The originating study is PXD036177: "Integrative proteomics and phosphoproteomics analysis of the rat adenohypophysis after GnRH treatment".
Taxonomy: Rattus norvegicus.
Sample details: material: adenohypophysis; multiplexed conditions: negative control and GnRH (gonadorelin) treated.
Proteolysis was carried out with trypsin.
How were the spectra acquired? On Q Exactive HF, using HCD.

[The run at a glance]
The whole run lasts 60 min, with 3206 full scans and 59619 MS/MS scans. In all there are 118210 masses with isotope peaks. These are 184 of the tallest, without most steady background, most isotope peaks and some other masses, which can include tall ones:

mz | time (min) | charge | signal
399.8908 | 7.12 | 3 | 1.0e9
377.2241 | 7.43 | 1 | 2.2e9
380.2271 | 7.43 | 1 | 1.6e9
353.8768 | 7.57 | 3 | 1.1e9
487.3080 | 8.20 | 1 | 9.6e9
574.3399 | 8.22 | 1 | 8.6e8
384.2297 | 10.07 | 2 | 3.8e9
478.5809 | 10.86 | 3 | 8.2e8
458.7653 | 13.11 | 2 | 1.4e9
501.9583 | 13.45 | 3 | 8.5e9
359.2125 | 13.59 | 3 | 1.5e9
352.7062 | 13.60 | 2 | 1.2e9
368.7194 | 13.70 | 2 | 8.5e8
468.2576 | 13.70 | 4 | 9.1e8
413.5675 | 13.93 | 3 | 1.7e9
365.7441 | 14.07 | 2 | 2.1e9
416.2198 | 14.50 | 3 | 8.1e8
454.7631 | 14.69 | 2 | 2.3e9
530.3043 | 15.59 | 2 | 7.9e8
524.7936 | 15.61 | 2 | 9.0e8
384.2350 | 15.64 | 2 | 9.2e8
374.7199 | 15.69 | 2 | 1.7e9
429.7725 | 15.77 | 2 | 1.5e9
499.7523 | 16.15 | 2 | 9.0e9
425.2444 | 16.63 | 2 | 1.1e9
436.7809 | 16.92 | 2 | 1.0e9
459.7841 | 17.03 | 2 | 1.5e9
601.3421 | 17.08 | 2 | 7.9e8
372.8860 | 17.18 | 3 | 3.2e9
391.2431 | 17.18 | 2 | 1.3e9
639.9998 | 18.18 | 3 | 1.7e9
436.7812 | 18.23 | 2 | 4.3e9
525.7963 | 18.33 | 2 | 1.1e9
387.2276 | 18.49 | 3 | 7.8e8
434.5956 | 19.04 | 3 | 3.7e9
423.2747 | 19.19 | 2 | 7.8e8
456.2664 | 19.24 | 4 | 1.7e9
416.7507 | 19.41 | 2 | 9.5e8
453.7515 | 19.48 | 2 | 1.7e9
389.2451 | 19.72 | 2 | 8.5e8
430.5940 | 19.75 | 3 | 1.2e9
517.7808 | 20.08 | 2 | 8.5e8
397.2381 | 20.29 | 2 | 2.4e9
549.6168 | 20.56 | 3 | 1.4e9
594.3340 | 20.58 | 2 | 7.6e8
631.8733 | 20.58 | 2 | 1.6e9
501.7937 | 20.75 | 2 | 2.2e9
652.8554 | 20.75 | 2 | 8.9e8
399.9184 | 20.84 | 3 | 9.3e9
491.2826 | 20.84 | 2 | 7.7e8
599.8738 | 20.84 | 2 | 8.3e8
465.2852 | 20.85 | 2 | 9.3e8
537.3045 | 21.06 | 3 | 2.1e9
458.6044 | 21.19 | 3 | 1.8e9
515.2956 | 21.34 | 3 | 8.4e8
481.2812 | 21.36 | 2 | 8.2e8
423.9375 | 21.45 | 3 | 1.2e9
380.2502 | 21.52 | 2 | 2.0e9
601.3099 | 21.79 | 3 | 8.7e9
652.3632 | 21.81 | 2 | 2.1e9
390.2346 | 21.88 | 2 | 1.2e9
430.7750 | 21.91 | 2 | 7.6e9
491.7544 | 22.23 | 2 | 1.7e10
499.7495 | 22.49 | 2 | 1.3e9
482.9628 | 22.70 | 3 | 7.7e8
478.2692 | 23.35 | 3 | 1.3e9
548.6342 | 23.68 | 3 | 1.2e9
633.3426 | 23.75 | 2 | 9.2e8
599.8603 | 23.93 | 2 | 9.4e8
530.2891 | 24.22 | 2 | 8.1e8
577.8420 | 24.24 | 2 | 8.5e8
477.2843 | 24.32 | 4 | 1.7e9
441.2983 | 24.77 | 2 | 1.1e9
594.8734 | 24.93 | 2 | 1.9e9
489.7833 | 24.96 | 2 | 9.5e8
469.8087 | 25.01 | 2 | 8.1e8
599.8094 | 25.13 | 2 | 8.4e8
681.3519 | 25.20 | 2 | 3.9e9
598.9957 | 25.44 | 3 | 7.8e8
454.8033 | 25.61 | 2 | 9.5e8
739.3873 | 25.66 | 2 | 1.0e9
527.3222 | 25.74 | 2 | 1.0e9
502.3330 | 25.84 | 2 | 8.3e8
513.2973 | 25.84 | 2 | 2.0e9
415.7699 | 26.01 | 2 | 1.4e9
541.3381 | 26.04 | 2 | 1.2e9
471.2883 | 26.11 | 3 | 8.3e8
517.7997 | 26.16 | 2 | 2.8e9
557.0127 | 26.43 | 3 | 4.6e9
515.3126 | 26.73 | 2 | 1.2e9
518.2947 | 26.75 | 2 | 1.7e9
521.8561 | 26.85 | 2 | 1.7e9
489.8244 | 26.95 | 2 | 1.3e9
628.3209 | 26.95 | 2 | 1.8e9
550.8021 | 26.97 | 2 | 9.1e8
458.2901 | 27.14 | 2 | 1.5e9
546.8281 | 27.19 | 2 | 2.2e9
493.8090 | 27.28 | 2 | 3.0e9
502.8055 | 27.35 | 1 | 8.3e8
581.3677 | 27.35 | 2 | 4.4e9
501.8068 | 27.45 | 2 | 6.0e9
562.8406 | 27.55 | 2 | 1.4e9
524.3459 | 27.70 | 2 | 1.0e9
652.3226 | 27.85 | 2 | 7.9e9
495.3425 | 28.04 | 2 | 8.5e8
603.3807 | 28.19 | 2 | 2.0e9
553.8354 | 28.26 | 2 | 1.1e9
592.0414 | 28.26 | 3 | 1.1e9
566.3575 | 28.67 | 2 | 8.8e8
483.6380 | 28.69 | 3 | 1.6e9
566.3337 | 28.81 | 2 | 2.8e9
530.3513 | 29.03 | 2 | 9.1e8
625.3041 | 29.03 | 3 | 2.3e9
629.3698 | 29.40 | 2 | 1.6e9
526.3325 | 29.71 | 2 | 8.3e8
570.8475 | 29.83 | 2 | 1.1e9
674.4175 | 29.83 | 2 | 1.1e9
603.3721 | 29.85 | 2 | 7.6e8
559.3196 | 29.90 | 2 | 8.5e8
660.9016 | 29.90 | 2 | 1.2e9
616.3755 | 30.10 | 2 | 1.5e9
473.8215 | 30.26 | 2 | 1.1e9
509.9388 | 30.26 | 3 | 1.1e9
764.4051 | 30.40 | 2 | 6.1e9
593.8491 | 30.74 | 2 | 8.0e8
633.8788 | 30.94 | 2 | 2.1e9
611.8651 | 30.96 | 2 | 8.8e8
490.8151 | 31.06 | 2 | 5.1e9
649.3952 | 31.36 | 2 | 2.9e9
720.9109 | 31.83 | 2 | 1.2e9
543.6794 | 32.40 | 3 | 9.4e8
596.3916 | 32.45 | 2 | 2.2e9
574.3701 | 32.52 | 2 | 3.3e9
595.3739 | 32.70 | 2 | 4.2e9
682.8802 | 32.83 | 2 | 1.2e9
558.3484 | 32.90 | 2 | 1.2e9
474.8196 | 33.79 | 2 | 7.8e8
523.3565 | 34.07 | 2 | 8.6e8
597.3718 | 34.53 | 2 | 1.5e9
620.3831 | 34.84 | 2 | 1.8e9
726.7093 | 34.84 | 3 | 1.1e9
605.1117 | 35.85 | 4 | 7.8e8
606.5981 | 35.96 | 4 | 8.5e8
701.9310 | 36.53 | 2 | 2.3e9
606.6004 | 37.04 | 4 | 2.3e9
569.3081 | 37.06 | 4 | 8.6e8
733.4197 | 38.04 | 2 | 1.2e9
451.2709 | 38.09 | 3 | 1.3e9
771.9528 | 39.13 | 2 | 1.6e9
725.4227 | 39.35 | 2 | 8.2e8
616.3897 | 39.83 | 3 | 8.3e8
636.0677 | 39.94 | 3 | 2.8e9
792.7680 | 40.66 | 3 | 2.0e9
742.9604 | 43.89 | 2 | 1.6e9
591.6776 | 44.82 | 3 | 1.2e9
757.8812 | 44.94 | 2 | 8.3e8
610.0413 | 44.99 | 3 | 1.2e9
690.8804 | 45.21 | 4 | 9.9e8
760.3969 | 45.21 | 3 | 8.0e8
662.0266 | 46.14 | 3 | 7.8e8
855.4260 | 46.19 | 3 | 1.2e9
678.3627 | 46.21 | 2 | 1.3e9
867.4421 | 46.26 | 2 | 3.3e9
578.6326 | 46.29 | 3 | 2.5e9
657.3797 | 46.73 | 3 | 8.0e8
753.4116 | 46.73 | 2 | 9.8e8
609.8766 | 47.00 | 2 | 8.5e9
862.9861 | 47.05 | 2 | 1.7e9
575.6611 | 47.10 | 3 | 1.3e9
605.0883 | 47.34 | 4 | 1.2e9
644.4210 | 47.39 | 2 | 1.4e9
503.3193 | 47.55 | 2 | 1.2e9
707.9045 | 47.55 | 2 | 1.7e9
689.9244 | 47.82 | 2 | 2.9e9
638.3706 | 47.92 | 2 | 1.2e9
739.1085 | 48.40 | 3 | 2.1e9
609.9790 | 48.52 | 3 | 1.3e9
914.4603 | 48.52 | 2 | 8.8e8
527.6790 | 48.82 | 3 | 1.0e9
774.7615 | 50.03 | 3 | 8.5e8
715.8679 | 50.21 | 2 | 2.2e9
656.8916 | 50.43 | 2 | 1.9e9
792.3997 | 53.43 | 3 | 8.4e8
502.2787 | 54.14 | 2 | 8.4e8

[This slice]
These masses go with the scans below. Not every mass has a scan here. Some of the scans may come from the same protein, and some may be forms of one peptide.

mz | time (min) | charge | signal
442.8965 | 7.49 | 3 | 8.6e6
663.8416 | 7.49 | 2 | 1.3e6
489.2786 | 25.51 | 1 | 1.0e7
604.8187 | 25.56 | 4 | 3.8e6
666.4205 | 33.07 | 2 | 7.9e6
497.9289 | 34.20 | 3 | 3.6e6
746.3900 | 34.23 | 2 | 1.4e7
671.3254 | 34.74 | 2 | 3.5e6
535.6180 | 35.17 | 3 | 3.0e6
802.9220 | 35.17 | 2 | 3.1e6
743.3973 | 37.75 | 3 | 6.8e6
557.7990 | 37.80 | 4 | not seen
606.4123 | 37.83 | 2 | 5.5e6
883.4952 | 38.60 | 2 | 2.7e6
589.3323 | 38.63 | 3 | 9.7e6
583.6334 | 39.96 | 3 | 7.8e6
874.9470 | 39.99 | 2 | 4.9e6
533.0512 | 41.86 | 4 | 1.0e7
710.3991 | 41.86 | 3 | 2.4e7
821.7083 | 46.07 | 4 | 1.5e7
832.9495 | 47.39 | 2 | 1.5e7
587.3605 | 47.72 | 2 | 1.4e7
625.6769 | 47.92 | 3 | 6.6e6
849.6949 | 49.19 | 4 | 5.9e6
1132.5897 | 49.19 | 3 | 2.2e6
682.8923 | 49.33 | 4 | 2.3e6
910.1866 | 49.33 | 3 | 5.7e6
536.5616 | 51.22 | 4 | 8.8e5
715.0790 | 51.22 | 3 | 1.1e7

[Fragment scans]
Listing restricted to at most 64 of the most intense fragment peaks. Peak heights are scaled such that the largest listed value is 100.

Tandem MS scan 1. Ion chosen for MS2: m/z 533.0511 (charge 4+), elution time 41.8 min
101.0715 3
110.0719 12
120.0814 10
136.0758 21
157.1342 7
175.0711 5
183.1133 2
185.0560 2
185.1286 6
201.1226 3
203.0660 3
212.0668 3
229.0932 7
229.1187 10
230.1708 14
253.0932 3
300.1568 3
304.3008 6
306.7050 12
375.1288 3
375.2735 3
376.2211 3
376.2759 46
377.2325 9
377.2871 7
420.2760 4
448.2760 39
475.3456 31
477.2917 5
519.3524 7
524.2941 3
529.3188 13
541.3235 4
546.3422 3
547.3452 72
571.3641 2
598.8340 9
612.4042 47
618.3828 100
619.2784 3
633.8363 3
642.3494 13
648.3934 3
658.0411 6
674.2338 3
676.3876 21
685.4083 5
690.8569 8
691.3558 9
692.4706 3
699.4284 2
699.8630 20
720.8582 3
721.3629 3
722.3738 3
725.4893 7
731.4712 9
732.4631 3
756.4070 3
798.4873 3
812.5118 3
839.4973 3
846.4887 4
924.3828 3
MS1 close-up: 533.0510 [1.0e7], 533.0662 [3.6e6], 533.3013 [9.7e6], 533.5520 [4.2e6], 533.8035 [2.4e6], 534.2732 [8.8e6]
Likeliest peptide: (tmt)-FAVALDSDQNNIHVK(tmt), firm
Annotation: immonium Q 101.0715 | immonium H 110.0719 | immonium F 120.0814 | internal AL-CO 157.1342 | internal DS-CO 175.0711 | internal DS-H2O 185.0560 | internal AL 185.1286 | internal LD-CO 201.1226 | internal DS 203.0660 | internal NN 229.0932 | internal LD 229.1187 | tag ion 230.1708 | internal ALD 300.1568 | y3(2+) 306.7050 | y1 376.2759 | b2 448.2760 | y2 475.3456 | y6(2+) 477.2917 | a3 519.3524 | y7(2+) 541.3235 | b3 547.3452 | y8(2+) 598.8340 | y3 612.4042 | b4 618.3828 | y9-NH3(2+) 633.8363 | y9(2+) 642.3494 | y10-H2O(2+) 690.8569 | y10-NH3(2+) 691.3558 | y10(2+) 699.8630 | y4 725.4893 | b5 731.4712 | y11(2+) 756.4070 | b6 846.4887

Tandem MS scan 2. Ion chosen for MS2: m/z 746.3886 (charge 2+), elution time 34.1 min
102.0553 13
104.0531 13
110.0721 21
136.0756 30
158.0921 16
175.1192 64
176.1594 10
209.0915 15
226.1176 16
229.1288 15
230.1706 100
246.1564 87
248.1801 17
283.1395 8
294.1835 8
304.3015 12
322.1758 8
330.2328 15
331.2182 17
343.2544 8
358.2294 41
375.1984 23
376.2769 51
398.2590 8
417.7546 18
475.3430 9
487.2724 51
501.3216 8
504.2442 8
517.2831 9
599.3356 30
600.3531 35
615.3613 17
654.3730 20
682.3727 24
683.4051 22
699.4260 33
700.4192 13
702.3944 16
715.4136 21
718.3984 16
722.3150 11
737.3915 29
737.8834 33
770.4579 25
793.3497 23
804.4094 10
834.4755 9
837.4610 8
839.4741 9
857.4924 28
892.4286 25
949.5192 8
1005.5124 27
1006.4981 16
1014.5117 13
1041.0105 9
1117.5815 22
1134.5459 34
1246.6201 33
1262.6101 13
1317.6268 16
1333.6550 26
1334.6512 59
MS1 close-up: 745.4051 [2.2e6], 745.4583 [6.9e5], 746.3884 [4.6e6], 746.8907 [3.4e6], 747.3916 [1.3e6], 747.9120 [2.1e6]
Likeliest peptide: (tmt)-QELVASMEEAR, firm
Annotation: immonium E 102.0553 | immonium M 104.0531 | y1-NH3 158.0921 | y1 175.1192 | y2-NH3 229.1288 | tag ion 230.1706 | y2 246.1564 | a1 330.2328 | b1 358.2294 | y3 375.1984 | b2 487.2724 | y4 504.2442 | b3 600.3531 | b4 699.4260 | y6 722.3150 | parent-H2O(2+) 737.3915 | parent-NH3(2+) 737.8834 | b5 770.4579 | y7 793.3497 | b6-H2O 839.4741 | b6 857.4924 | y8 892.4286 | y9 1005.5124 | b8 1117.5815 | y10 1134.5459 | b9 1246.6201

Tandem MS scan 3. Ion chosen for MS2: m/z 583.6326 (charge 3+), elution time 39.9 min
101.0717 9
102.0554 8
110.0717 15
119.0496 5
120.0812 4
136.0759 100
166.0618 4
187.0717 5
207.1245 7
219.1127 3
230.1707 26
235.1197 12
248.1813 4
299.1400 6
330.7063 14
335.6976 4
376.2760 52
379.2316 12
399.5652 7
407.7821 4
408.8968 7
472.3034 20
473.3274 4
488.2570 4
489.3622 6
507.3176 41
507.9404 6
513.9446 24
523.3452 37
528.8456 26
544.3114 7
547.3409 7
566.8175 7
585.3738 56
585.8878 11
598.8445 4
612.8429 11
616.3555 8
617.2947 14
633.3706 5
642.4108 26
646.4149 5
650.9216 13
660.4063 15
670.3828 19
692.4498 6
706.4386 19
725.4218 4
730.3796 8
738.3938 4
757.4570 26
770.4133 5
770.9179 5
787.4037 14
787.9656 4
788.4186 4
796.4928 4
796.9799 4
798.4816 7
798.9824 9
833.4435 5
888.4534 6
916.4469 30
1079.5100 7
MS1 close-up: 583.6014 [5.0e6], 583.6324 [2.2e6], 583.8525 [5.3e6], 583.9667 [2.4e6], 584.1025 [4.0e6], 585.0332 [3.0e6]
Likeliest peptide: (tmt)-EEELGEYYMK(tmt), firm
Annotation: immonium E 102.0554 | immonium Y 136.0759 | tag ion 230.1707 | y3(2+) 335.6976 | y1 376.2760 | b2 488.2570 | y2 507.3176 | b3 617.2947 | y3 670.3828 | b4 730.3796 | b5 787.4037 | y4 833.4435 | a6 888.4534 | b6 916.4469 | b7 1079.5100

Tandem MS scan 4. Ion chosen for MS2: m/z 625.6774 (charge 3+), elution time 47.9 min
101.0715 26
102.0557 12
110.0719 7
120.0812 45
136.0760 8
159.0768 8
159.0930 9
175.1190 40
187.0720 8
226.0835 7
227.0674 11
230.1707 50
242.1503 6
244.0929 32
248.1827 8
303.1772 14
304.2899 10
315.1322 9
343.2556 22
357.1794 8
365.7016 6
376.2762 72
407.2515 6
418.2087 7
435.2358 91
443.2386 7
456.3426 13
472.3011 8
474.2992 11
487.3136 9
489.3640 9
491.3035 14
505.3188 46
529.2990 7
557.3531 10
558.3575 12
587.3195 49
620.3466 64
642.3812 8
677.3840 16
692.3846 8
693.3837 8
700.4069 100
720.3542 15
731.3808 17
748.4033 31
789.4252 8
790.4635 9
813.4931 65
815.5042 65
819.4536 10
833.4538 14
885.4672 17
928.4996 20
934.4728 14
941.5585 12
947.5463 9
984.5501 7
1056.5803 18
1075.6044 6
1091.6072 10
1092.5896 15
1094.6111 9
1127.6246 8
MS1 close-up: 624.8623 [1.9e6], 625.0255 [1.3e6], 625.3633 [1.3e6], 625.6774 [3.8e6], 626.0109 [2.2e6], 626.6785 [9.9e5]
Likeliest peptide: (tmt)-LEDLLQDAQDEK(tmt), firm
Annotation: immonium Q 101.0715 | immonium E 102.0557 | internal DA-CO 159.0768 | internal DA 187.0720 | tag ion 230.1707 | internal LQ 242.1503 | internal QD 244.0929 | internal QDA 315.1322 | b1 343.2556 | internal LQD 357.1794 | y4-H2O(2+) 365.7016 | y1 376.2762 | b2 472.3011 | y2-H2O 487.3136 | y2 505.3188 | b3 587.3195 | y3 620.3466 | b4 700.4069 | y4-NH3 731.3808 | y4 748.4033 | b5 813.4931 | y5 819.4536 | y6 934.4728 | b6 941.5585 | b7 1056.5803 | b8 1127.6246

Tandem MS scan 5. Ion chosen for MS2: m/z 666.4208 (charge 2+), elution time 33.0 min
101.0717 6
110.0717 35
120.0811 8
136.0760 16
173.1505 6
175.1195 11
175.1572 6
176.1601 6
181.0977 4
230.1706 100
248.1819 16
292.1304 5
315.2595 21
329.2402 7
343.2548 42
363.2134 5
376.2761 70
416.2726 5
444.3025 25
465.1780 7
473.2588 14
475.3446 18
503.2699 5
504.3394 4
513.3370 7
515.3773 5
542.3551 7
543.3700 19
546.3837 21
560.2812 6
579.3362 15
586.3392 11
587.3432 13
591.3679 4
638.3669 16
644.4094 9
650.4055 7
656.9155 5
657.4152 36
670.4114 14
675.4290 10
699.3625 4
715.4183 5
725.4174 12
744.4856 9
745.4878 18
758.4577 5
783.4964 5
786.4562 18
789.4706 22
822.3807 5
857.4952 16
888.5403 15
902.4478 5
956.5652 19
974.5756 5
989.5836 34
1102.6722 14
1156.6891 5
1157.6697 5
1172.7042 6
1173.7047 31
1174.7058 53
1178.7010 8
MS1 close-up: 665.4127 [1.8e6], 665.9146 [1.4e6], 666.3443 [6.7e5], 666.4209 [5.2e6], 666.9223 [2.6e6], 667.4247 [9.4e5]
Likeliest peptide: (tmt)-LTVNEAVK(tmt), firm
Annotation: tag ion 230.1706 | a1 315.2595 | b1 343.2548 | y1 376.2761 | b2 444.3025 | y2 475.3446 | a3 515.3773 | b3 543.3700 | y3 546.3837 | b4 657.4152 | y4 675.4290 | a5 758.4577 | b5 786.4562 | y5 789.4706 | b6 857.4952 | y6 888.5403 | b7 956.5652 | y7 989.5836

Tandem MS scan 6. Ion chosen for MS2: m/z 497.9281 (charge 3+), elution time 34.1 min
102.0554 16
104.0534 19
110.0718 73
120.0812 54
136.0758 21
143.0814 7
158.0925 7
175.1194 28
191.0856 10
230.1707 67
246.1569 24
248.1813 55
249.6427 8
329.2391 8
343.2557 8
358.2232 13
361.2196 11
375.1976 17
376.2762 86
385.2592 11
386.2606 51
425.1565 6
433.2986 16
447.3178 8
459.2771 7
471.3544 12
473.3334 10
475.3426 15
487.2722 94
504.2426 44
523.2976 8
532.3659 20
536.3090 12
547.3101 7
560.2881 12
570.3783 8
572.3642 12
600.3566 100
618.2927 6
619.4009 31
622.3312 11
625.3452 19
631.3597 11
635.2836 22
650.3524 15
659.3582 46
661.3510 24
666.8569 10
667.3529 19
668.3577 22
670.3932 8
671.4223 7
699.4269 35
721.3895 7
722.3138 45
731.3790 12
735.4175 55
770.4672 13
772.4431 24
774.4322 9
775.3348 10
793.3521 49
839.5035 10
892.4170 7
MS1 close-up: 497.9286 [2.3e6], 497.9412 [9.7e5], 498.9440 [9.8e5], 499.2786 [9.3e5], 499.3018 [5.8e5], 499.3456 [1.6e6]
Same neutral mass as scan 2, at another charge and at about the same time. Shared peaks include scan 2's b5, y1, y2, y3, y4, y6, y7 and y8.
Likeliest peptide: (tmt)-QELVASMEEAR, firm
Annotation: immonium E 102.0554 | immonium M 104.0534 | y1-NH3 158.0925 | y1 175.1194 | tag ion 230.1707 | y2 246.1569 | y3 375.1976 | a2 459.2771 | b2 487.2722 | y4 504.2426 | a3 572.3642 | b3 600.3566 | y5 635.2836 | b4 699.4269 | y6 722.3138 | b5 770.4672 | y7-H2O 775.3348 | y7 793.3521 | y8 892.4170
Further peaks fit a co-eluting peptide: (tmt)-SADGVIVSGVK(tmt) (3+, m/z 497.31): y1 376.2762 | y2 475.3426 | y3 532.3659 | b4 560.2881 | y4 619.4009 | b5 659.3582 | b6 772.4431

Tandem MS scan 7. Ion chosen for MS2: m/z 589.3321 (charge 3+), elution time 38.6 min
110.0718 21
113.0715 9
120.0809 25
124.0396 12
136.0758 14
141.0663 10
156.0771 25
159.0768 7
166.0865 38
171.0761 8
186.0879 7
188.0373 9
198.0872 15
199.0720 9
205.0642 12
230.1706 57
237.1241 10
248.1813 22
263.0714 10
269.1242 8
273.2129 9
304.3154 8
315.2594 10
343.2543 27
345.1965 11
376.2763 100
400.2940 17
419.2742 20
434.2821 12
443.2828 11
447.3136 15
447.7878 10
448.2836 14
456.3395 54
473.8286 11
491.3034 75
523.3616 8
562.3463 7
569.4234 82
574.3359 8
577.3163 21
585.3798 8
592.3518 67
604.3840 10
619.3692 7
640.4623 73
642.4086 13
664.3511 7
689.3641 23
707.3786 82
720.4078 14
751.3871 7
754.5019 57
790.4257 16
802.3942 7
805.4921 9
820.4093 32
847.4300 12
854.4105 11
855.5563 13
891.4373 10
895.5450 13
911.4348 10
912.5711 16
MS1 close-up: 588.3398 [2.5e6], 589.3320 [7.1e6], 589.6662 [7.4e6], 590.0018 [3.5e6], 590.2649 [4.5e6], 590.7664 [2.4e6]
Likeliest peptide: (tmt)-ILIANTGM(ox)DTDK(tmt), firm
Annotation: internal TG-H2O 141.0663 | internal TG 159.0768 | internal AN 186.0879 | internal GM(ox) 205.0642 | tag ion 230.1706 | internal M(ox)D 263.0714 | a1 315.2594 | b1 343.2543 | y1 376.2763 | b2 456.3395 | y2 491.3034 | b3 569.4234 | y3-H2O 574.3359 | y3 592.3518 | b4 640.4623 | y4-H2O 689.3641 | y4 707.3786 | b5 754.5019 | y5 854.4105 | b6 855.5563 | b7-NH3 895.5450 | y6 911.4348 | b7 912.5711

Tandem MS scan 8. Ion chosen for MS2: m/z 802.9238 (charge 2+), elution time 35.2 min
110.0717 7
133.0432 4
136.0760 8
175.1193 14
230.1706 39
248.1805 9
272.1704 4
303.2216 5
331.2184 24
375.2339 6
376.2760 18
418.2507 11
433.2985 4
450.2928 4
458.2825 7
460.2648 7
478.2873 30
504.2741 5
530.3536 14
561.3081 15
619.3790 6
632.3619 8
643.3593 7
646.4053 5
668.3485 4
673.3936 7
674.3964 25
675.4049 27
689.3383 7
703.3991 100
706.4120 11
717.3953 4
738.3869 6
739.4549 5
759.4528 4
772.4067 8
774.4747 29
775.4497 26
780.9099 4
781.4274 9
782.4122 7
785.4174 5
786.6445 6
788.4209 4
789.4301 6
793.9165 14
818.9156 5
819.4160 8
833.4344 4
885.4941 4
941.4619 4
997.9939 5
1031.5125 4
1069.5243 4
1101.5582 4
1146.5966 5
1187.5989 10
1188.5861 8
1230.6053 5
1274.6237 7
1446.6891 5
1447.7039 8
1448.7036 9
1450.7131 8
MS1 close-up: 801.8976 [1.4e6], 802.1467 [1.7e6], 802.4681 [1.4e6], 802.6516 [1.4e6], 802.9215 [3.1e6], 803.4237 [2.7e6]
Likeliest peptide: (tmt)-TSPQELSEELSR, firm
Annotation: y1 175.1193 | tag ion 230.1706 | a1 303.2216 | b1 331.2184 | y3 375.2339 | b2 418.2507 | y4 504.2741 | b4 643.3593 | b5 772.4067 | parent-H2O(2+) 793.9165 | y7 833.4344 | b6 885.4941 | b8 1101.5582 | y10 1187.5989 | b9 1230.6053 | y11 1274.6237

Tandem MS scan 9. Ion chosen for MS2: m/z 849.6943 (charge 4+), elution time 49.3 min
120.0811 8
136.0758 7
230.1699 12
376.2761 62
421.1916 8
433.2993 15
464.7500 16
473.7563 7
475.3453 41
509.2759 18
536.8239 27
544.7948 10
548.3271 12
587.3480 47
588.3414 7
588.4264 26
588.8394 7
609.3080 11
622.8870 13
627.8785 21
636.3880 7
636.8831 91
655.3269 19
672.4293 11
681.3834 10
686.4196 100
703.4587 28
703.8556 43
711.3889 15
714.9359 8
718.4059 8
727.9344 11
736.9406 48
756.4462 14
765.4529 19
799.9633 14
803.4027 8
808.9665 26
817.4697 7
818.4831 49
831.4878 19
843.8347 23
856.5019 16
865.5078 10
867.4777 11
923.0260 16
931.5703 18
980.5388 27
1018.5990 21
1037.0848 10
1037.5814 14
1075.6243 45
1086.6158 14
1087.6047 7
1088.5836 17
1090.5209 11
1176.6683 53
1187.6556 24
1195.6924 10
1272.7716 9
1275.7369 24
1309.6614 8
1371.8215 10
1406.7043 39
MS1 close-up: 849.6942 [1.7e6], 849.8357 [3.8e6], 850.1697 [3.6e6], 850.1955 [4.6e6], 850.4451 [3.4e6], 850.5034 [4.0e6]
Likeliest peptide: (tmt)-VLGGSSSEAAVPSVC(cam)FLVPPPNQEAQEAVAR, tentative
Annotation: immonium F 120.0811 | tag ion 230.1699 | y12(2+) 655.3269 | y13(2+) 703.8556 | b7 817.4697 | b10 1088.5836 | b11 1187.6556 | y12 1309.6614 | y13 1406.7043
Further peaks fit a co-eluting peptide: (tmt)-K(tmt)ENIETVVTGSLDDLVK(tmt) (3+, m/z 849.84): y1 376.2761 | y2 475.3453 | y4 703.4587 | y5 818.4831 | y6 931.5703 | y7 1018.5990 | y8 1075.6243 | y9 1176.6683 | y10 1275.7369

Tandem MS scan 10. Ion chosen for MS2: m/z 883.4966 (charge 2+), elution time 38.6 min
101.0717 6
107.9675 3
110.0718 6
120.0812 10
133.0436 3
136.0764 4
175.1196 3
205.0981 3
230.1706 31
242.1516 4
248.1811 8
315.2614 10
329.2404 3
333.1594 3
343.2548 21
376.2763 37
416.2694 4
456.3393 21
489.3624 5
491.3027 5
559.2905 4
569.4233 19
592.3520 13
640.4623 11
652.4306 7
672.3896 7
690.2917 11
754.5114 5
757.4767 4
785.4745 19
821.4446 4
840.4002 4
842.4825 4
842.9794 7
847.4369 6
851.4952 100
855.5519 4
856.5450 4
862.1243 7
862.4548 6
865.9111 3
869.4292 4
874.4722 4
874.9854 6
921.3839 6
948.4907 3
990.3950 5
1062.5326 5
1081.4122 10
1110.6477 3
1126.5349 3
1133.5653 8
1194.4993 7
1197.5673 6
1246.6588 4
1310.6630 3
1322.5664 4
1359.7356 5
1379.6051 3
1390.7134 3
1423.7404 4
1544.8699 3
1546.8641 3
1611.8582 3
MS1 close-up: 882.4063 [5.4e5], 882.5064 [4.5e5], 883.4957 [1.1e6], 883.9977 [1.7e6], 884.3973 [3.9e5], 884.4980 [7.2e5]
Same neutral mass as scan 7, at another charge and at about the same time. Shared peaks include that scan's b2, b3, b4, b5, b6, y1, y2 and y3.
Likeliest peptide: (tmt)-ILIANTGM(ox)DTDK(tmt), firm
Annotation: tag ion 230.1706 | a1 315.2614 | b1 343.2548 | y1 376.2763 | b2 456.3393 | y2 491.3027 | b3 569.4233 | y3 592.3520 | b4 640.4623 | b5 754.5114 | y6-CH4SO 847.4369 | parent-CH4SO(2+) 851.4952 | b6 855.5519 | parent-NH3(2+) 874.9854 | y7-CH4SO 948.4907 | y8-CH4SO 1062.5326 | y8 1126.5349 | y9-CH4SO 1133.5653 | y9 1197.5673 | y10-CH4SO 1246.6588 | y10 1310.6630 | y11-CH4SO 1359.7356 | b11 1390.7134 | y11 1423.7404

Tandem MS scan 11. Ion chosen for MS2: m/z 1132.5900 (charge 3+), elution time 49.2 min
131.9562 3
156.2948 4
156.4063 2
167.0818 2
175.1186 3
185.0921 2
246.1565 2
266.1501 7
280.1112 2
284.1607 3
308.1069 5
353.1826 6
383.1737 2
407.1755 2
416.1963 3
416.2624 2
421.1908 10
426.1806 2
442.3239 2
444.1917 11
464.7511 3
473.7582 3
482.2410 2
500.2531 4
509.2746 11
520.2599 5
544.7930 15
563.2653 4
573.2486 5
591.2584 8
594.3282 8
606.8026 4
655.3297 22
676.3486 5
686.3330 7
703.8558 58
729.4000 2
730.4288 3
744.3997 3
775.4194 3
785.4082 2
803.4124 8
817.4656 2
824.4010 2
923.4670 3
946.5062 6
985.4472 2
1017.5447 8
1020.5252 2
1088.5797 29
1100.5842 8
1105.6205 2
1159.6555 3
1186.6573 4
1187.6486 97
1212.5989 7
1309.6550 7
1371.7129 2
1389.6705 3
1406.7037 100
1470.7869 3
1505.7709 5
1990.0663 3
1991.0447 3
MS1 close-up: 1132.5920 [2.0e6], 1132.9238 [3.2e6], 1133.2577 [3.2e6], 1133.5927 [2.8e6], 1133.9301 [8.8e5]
Likeliest peptide: (tmt)-VLGGSSSEAAVPSVC(cam)FLVPPPNQEAQEAVAR, firm
Annotation: internal PS-H2O 167.0818 | y1 175.1186 | internal PS 185.0921 | y2 246.1565 | internal VPS-H2O 266.1501 | internal C(cam)F-CO 280.1112 | internal VPS 284.1607 | internal C(cam)F 308.1069 | internal VC(cam)F 407.1755 | y4 416.2624 | internal C(cam)FL 421.1908 | b2 442.3239 | internal PSVC(cam) 444.1917 | internal VC(cam)FL 520.2599 | internal PSVC(cam)F 591.2584 | y11(2+) 606.8026 | y12(2+) 655.3297 | y13(2+) 703.8558 | b6 730.4288 | y7 744.3997 | b7 817.4656 | b8 946.5062 | b9 1017.5447 | b10 1088.5797 | a11 1159.6555 | b11 1187.6486 | y11 1212.5989 | y12 1309.6550 | y13-NH3 1389.6705 | y13 1406.7037 | y14 1505.7709 | b18 1990.0663

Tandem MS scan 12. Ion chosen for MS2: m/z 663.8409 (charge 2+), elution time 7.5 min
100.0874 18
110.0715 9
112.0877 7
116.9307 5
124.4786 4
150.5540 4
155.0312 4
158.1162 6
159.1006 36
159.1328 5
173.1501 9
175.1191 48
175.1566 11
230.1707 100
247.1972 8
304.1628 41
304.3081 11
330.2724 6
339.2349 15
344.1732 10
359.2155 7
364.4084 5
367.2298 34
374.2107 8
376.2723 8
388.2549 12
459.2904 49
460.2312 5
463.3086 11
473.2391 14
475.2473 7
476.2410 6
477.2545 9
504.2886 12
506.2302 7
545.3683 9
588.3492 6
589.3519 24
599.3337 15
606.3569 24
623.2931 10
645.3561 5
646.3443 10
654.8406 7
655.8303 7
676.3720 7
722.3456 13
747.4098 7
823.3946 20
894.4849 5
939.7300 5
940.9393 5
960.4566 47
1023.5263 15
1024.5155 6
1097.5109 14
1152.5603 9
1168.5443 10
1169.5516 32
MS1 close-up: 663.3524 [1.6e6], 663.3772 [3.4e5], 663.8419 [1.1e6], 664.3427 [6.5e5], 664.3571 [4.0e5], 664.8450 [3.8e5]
Likeliest peptide: (tmt)-HHTAAFEER, firm
Annotation: immonium H 110.0715 | immonium R-NH3 112.0877 | y1 175.1191 | tag ion 230.1707 | y2 304.1628 | a1 339.2349 | b1 367.2298 | b5(2+) 374.2107 | b2 504.2886 | parent-H2O(2+) 654.8406 | b4 676.3720 | y6 722.3456 | b5 747.4098 | y7 823.3946 | b6 894.4849 | y8 960.4566 | b7 1023.5263 | b8 1152.5603

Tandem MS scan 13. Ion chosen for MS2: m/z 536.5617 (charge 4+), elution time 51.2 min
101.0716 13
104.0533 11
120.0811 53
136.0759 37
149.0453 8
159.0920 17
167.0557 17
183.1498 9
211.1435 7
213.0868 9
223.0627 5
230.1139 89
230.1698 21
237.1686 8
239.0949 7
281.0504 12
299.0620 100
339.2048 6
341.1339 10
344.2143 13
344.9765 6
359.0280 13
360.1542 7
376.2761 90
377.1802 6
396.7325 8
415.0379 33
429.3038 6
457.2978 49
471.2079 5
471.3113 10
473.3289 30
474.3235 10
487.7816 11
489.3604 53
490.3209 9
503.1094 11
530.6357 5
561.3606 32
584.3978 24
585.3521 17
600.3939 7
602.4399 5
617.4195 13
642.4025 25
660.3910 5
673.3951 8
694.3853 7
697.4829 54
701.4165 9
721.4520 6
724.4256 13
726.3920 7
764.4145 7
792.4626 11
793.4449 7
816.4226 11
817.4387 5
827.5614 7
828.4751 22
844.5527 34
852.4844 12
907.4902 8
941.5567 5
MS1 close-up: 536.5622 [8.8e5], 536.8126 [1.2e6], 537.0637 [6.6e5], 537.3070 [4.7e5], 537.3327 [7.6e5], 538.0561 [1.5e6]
Likeliest peptide: (tmt)-FIAYQFTDTPLQIK(tmt), firm
Annotation: immonium Q 101.0716 | immonium F 120.0811 | immonium Y 136.0759 | tag ion 230.1698 | internal PLQ 339.2048 | y1 376.2761 | internal QFT 377.1802 | y2 489.3604 | b2 490.3209 | b3 561.3606 | y3-NH3 600.3939 | y3 617.4195 | b4 724.4256 | y5 827.5614 | b5 852.4844

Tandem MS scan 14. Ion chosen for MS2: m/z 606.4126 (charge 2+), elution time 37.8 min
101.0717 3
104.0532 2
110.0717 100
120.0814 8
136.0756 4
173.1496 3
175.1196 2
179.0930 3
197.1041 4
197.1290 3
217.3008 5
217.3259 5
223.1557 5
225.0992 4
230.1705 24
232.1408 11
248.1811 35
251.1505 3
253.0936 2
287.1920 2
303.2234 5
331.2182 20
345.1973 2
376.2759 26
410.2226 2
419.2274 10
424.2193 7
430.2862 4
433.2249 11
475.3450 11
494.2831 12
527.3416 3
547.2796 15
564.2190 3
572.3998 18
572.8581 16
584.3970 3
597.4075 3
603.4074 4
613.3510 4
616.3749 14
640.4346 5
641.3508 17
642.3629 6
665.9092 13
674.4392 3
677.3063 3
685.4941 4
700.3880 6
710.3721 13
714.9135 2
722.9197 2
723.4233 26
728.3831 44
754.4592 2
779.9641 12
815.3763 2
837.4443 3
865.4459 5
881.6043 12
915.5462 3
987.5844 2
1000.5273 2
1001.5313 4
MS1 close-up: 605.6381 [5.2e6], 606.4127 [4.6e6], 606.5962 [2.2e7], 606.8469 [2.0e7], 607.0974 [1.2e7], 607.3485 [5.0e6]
Likeliest peptide: (tmt)-TPVIPVK(tmt), good
Annotation: tag ion 230.1705 | a1 303.2234 | b1 331.2182 | y1 376.2759 | y2 475.3450 | b3 527.3416 | y3 572.3998 | parent-H2O(2+) 597.4075 | b4 640.4346 | y6 881.6043

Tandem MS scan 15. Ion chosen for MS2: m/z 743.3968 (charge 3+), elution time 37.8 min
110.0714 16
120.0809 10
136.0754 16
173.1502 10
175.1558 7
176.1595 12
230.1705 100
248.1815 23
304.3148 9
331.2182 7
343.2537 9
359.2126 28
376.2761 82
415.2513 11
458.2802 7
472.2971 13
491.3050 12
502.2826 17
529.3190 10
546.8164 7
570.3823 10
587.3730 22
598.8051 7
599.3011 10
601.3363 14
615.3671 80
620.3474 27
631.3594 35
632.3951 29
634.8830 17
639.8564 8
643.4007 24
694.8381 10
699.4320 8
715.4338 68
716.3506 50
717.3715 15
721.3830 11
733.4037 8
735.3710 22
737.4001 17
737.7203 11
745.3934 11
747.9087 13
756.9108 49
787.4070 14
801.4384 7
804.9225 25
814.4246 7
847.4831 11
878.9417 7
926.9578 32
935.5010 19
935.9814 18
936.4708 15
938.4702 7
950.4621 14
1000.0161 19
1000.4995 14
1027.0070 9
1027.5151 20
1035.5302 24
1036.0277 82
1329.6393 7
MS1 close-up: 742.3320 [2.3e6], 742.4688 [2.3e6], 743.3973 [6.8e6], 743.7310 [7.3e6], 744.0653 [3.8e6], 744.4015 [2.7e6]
Likeliest peptide: (tmt)-ELEDAYWK(tmt)DEDK(tmt), firm
Annotation: immonium Y 136.0754 | tag ion 230.1705 | a1 331.2182 | b1 359.2126 | y1 376.2761 | b2 472.2971 | y2 491.3050 | y5(2+) 546.8164 | b3 601.3363 | y3 620.3474 | y6(2+) 639.8564 | y4-H2O 717.3715 | y7(2+) 721.3830 | y4 735.3710 | parent-H2O(3+) 737.4001 | parent-NH3(3+) 737.7203 | y8-H2O(2+) 747.9087 | y8(2+) 756.9108 | b5 787.4070 | b9(2+) 804.9225 | y9(2+) 814.4246 | y10(2+) 878.9417 | b11(2+) 926.9578 | y11(2+) 935.5010 | b6 950.4621

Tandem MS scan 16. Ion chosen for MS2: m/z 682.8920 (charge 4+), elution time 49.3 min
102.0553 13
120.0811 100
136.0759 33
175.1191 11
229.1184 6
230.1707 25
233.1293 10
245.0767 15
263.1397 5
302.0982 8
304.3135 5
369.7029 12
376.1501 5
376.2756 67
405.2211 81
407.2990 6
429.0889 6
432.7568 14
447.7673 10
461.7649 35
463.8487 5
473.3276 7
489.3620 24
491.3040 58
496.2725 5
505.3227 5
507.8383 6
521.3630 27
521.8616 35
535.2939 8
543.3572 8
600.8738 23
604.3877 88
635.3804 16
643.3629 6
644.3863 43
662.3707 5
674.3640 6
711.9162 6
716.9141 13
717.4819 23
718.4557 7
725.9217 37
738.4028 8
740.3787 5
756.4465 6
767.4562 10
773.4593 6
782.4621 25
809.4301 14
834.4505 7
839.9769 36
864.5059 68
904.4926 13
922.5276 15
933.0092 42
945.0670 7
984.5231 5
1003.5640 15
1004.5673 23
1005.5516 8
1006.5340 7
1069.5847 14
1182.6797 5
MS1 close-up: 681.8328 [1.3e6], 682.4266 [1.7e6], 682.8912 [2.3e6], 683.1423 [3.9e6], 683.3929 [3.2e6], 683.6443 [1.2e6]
Likeliest peptide: (tmt)-K(tmt)LGGSLADSYLDEGFLLDK(tmt), firm
Annotation: immonium E 102.0553 | immonium F 120.0811 | immonium Y 136.0759 | internal LD 229.1184 | tag ion 230.1707 | internal DE 245.0767 | internal DEG 302.0982 | y1 376.2756 | y2 491.3040 | b6(2+) 507.8383 | b7(2+) 543.3572 | b8(2+) 600.8738 | y3 604.3877 | b9-H2O(2+) 635.3804 | b9(2+) 644.3863 | b10-H2O(2+) 716.9141 | y4 717.4819 | b10(2+) 725.9217 | b11-H2O(2+) 773.4593 | b11(2+) 782.4621 | b12(2+) 839.9769 | b13(2+) 904.4926 | b14(2+) 933.0092 | b15(2+) 1006.5340

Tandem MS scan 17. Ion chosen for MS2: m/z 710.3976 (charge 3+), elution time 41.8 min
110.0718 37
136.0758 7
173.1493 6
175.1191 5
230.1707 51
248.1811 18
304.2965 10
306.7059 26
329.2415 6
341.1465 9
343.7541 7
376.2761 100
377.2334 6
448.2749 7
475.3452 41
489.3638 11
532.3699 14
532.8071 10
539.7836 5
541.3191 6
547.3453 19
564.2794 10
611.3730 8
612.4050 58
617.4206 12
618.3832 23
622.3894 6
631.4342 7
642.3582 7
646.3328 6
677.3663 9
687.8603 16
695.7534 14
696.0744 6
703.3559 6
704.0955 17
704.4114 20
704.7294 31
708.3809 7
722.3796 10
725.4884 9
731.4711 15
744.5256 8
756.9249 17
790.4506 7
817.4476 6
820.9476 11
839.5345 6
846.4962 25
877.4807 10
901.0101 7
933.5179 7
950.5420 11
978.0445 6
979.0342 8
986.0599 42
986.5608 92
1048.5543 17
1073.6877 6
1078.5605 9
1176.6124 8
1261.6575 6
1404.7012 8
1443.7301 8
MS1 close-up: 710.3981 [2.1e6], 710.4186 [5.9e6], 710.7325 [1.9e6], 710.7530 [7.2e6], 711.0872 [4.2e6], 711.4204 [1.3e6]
Same neutral mass as scan 1, at another charge and at about the same time. The peaks in common include scan 1's b5, b6, y1, y2, y3, y3(2+), y4 and y7(2+).
Likeliest peptide: (tmt)-FAVALDSDQNNIHVK(tmt), firm
Annotation: immonium H 110.0718 | tag ion 230.1707 | y3(2+) 306.7059 | y1 376.2761 | b2 448.2749 | y2 475.3452 | y7-NH3(2+) 532.8071 | y7(2+) 541.3191 | b3 547.3453 | y3 612.4050 | b4 618.3832 | parent-NH3(3+) 704.7294 | y4 725.4884 | b5 731.4711 | y5 839.5345 | b6 846.4962 | b7 933.5179 | b8 1048.5543 | b9 1176.6124 | b11 1404.7012

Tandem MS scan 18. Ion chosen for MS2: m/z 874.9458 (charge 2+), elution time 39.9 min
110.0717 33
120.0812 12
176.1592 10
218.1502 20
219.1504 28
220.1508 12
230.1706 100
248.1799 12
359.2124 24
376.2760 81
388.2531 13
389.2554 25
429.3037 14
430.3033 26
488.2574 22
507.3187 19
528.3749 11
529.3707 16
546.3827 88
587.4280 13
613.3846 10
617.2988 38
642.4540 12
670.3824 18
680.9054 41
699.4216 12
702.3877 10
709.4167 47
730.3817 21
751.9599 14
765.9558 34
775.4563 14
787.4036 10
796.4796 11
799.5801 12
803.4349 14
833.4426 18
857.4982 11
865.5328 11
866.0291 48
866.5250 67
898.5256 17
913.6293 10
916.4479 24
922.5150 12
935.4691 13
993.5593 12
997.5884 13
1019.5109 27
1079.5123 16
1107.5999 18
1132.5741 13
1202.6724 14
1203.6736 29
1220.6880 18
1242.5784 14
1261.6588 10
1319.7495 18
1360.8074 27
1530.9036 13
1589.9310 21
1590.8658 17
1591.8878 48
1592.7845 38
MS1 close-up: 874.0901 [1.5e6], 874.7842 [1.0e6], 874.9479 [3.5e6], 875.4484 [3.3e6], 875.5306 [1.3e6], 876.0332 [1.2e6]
Same neutral mass as scan 3, in a different charge state and at about the same time. Recurring here: scan 3's b4, b5, b6, b7, y1, y2, y3 and y4.
Likeliest peptide: (tmt)-EEELGEYYMK(tmt), firm
Annotation: tag ion 230.1706 | b1 359.2124 | y1 376.2760 | b2 488.2574 | y2 507.3187 | b3 617.2988 | y3 670.3824 | a4 702.3877 | b4 730.3817 | b5 787.4036 | y4 833.4426 | b6 916.4479 | y6 1019.5109 | b7 1079.5123 | b8 1242.5784

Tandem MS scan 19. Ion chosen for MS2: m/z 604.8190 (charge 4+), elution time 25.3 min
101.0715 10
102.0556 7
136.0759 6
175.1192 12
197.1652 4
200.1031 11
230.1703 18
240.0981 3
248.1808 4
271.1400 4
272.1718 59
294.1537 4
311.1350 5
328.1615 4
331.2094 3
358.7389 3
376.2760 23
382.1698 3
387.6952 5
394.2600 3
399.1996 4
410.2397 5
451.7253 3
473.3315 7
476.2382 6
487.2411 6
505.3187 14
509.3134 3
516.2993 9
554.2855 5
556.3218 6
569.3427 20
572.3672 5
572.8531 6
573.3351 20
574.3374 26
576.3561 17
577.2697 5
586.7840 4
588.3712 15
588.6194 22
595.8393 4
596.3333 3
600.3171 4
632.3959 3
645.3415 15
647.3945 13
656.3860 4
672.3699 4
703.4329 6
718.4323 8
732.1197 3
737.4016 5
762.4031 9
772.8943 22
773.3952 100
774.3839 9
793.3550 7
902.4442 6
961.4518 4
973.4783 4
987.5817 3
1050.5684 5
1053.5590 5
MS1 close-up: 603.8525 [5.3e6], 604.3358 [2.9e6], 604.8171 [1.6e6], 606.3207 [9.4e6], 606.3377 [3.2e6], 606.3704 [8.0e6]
Likeliest peptide: (tmt)-QSAEEQAQAQAQAQAAAEK(tmt), firm
Annotation: immonium Q 101.0715 | immonium E 102.0556 | tag ion 230.1703 | y1 376.2760 | y2 505.3187 | b3 516.2993 | y3 576.3561 | parent-H2O(4+) 600.3171 | b4 645.3415 | y4 647.3945 | y5 718.4323 | b5 774.3839 | b6 902.4442 | b7 973.4783

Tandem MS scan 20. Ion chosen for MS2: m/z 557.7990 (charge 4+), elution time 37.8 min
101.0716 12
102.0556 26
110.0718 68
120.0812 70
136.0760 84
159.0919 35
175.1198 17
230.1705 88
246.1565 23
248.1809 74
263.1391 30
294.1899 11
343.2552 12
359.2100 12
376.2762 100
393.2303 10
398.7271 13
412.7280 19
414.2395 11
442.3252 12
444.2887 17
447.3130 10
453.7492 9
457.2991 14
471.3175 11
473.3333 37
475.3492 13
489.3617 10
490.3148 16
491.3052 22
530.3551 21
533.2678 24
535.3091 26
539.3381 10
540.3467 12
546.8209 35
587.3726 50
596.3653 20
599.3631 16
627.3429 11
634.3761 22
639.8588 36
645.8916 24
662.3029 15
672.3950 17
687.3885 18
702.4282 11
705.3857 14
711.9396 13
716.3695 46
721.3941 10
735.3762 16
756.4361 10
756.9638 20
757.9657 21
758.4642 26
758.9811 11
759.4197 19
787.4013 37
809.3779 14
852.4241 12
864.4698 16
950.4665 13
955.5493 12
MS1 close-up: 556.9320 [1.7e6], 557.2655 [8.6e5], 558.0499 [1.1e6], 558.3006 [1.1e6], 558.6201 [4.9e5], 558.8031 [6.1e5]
The same neutral mass as scan 15, in a different charge state and at about the same time. Recurring here: that scan's b5, b6, y1, y2, y4, y5(2+), y6(2+) and y7(2+).
Likeliest peptide: (tmt)-ELEDAYWK(tmt)DEDK(tmt), firm
Annotation: immonium E 102.0556 | immonium Y 136.0760 | immonium W 159.0919 | tag ion 230.1705 | y2(2+) 246.1565 | b1 359.2100 | y1 376.2762 | y2 491.3052 | y5(2+) 546.8209 | y6(2+) 639.8588 | b4 716.3695 | y7(2+) 721.3941 | y4 735.3762 | b5 787.4013 | b6 950.4665

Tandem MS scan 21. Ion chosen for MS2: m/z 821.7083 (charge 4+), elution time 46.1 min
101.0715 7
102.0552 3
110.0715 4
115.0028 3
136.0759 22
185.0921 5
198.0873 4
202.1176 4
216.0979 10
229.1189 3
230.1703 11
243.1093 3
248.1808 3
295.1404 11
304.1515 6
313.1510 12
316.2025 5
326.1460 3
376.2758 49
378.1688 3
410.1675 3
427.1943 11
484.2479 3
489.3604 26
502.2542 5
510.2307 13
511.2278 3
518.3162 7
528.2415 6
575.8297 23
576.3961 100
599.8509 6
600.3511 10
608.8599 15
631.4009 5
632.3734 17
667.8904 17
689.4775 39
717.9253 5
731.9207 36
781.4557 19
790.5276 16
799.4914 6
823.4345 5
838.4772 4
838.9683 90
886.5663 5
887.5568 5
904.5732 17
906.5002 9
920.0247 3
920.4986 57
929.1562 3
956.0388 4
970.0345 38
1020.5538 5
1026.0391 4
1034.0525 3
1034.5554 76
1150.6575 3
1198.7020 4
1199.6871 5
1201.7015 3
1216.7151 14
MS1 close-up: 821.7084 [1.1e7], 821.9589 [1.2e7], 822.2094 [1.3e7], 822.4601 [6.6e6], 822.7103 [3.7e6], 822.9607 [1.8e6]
Likeliest peptide: (tmt)-GIYK(tmt)DDIAQVDYVEPSQNTISLK(tmt), firm
Annotation: immonium Q 101.0715 | immonium E 102.0552 | immonium Y 136.0759 | internal PS 185.0921 | internal SQ-H2O 198.0873 | internal SQ 216.0979 | internal DI 229.1189 | tag ion 230.1703 | internal QN 243.1093 | internal PSQ-H2O 295.1404 | internal PSQ 313.1510 | y1 376.2758 | internal VDY 378.1688 | internal PSQN 427.1943 | y2 489.3604 | b5(2+) 518.3162 | internal PSQNT 528.2415 | b6(2+) 575.8297 | y3 576.3961 | y9-H2O(2+) 599.8509 | y9-NH3(2+) 600.3511 | y9(2+) 608.8599 | b7(2+) 632.3734 | b8(2+) 667.8904 | y4 689.4775 | b9(2+) 731.9207 | b10(2+) 781.4557 | y5 790.5276 | b11(2+) 838.9683 | y6-H2O 886.5663 | y6 904.5732 | b12(2+) 920.4986 | b13(2+) 970.0345 | b14-NH3(2+) 1026.0391 | b14(2+) 1034.5554 | b6 1150.6575 | y9-H2O 1198.7020 | y9-NH3 1199.6871 | y9 1216.7151

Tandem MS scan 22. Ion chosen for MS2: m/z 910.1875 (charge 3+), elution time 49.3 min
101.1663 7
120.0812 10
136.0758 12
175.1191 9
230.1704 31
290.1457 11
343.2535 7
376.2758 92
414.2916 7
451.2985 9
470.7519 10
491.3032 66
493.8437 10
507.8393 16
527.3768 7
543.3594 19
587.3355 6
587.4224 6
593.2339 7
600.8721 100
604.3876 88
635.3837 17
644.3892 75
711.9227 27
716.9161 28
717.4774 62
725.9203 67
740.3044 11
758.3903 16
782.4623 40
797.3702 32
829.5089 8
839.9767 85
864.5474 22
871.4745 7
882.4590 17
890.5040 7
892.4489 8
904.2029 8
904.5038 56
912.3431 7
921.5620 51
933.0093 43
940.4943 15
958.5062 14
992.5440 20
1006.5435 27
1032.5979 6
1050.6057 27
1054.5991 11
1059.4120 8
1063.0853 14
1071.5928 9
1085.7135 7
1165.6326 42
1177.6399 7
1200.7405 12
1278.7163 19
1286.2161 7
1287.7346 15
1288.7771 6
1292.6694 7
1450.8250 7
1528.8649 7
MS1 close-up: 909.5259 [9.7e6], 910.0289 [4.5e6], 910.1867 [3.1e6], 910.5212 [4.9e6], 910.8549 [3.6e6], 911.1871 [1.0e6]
Same neutral mass as scan 16, at another charge and at about the same time. Recurring here: scan 16's b12(2+), b13(2+), b14(2+), b15(2+), y1, y2, y3 and y4.
Likeliest peptide: (tmt)-K(tmt)LGGSLADSYLDEGFLLDK(tmt), firm
Annotation: immonium F 120.0812 | immonium Y 136.0758 | tag ion 230.1704 | y1 376.2758 | b5(2+) 451.2985 | y2 491.3032 | b6(2+) 507.8393 | b7(2+) 543.3594 | b8(2+) 600.8721 | y3 604.3876 | b9-H2O(2+) 635.3837 | b9(2+) 644.3892 | b10-H2O(2+) 716.9161 | y4 717.4774 | b10(2+) 725.9203 | b11(2+) 782.4623 | b12(2+) 839.9767 | y5 864.5474 | b13(2+) 904.5038 | y6 921.5620 | b14(2+) 933.0093 | b15(2+) 1006.5435 | y7-H2O 1032.5979 | y7 1050.6057 | b16(2+) 1063.0853 | b7 1085.7135 | y8 1165.6326 | b8 1200.7405 | y9 1278.7163 | b10 1450.8250

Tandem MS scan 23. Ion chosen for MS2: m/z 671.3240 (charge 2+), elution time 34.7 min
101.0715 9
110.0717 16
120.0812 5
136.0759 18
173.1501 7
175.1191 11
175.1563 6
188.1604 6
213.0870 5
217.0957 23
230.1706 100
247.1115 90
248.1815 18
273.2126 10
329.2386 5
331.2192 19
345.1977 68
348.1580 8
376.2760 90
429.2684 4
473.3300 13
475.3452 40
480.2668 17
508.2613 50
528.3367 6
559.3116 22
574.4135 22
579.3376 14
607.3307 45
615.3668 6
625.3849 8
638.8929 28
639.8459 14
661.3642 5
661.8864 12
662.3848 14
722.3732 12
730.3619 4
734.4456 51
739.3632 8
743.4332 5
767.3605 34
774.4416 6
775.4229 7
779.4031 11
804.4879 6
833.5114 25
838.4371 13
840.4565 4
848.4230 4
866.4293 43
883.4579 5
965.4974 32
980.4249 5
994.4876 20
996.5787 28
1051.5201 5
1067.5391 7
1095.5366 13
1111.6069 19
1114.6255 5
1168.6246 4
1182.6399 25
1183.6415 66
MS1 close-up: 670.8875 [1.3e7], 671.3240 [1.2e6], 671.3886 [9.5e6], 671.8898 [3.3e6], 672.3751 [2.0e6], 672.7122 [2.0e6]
Likeliest peptide: (tmt)-TPMYGSQTPM, firm
Annotation: immonium Q 101.0715 | immonium Y 136.0759 | tag ion 230.1706 | y2 247.1115 | b1 331.2192 | y3 348.1580 | b3 559.3116 | b4 722.3732 | b5 779.4031 | a6 838.4371 | b6-H2O 848.4230 | b6 866.4293 | b7 994.4876 | a8 1067.5391 | b8 1095.5366

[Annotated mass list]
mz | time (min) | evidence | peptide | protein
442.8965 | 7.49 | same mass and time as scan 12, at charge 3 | (tmt)-HHTAAFEER | Plec
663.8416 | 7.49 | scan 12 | (tmt)-HHTAAFEER | Plec
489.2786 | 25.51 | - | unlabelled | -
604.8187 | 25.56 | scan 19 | (tmt)-QSAEEQAQAQAQAQAAAEK(tmt) | Plec
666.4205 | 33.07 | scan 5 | (tmt)-LTVNEAVK(tmt) | Plec
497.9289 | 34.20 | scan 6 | (tmt)-QELVASMEEAR | Plec
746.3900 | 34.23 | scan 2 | (tmt)-QELVASMEEAR | Plec
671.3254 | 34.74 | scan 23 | (tmt)-TPMYGSQTPM | Supt5h
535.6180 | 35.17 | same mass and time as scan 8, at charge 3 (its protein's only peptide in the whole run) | (tmt)-TSPQELSEELSR | Nedd4l (rests on one peptide)
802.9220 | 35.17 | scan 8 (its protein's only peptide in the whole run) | (tmt)-TSPQELSEELSR | Nedd4l (rests on one peptide)
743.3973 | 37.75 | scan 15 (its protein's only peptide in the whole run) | (tmt)-ELEDAYWK(tmt)DEDK(tmt) | Ccdc124 (rests on one peptide)
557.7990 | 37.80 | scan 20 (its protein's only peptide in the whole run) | (tmt)-ELEDAYWK(tmt)DEDK(tmt) | Ccdc124 (rests on one peptide)
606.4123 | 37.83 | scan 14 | (tmt)-TPVIPVK(tmt) | Mtss1
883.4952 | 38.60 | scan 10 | (tmt)-ILIANTGM(ox)DTDK(tmt) | Cct2
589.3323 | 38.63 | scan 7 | (tmt)-ILIANTGM(ox)DTDK(tmt) | Cct2
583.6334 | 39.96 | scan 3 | (tmt)-EEELGEYYMK(tmt) | Supt5h
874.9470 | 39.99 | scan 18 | (tmt)-EEELGEYYMK(tmt) | Supt5h
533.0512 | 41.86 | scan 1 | (tmt)-FAVALDSDQNNIHVK(tmt) | Supt5h
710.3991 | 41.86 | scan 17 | (tmt)-FAVALDSDQNNIHVK(tmt) | Supt5h
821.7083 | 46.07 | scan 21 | (tmt)-GIYK(tmt)DDIAQVDYVEPSQNTISLK(tmt) | Supt5h
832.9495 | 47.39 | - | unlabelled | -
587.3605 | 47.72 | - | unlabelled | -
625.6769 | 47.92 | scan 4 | (tmt)-LEDLLQDAQDEK(tmt) | Plec
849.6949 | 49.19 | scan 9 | (tmt)-VLGGSSSEAAVPSVC(cam)FLVPPPNQEAQEAVAR (uncertain) | a variant or close relative of Plec, if the peptide is right
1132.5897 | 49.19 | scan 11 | (tmt)-VLGGSSSEAAVPSVC(cam)FLVPPPNQEAQEAVAR | a variant or close relative of Plec
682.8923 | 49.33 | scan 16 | (tmt)-K(tmt)LGGSLADSYLDEGFLLDK(tmt) | Cct2
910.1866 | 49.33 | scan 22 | (tmt)-K(tmt)LGGSLADSYLDEGFLLDK(tmt) | Cct2
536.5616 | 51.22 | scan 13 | (tmt)-FIAYQFTDTPLQIK(tmt) | Supt5h
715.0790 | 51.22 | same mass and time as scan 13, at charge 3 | (tmt)-FIAYQFTDTPLQIK(tmt) | Supt5h

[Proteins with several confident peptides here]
- Scans 1, 3, 13, 17, 18, 21 and 23: 5 peptides of Transcription elongation factor SPT5 (Supt5h, A0A8I5ZR84). These scans cover residues 133-142, 199-212, 283-305, 582-596 and 843-852 of its 1163 residues.
- Scans 2, 4, 5, 6, 11, 12 and 19: 6 peptides of Plectin (Plec, P30427) or of its close relatives. Scan 9 may belong here too.
- Scans 7, 10, 16 and 22: 2 peptides of T-complex protein 1 subunit beta (Cct2, Q5XIM9). These scans cover residues 204-222 and 237-248 of its 535 residues.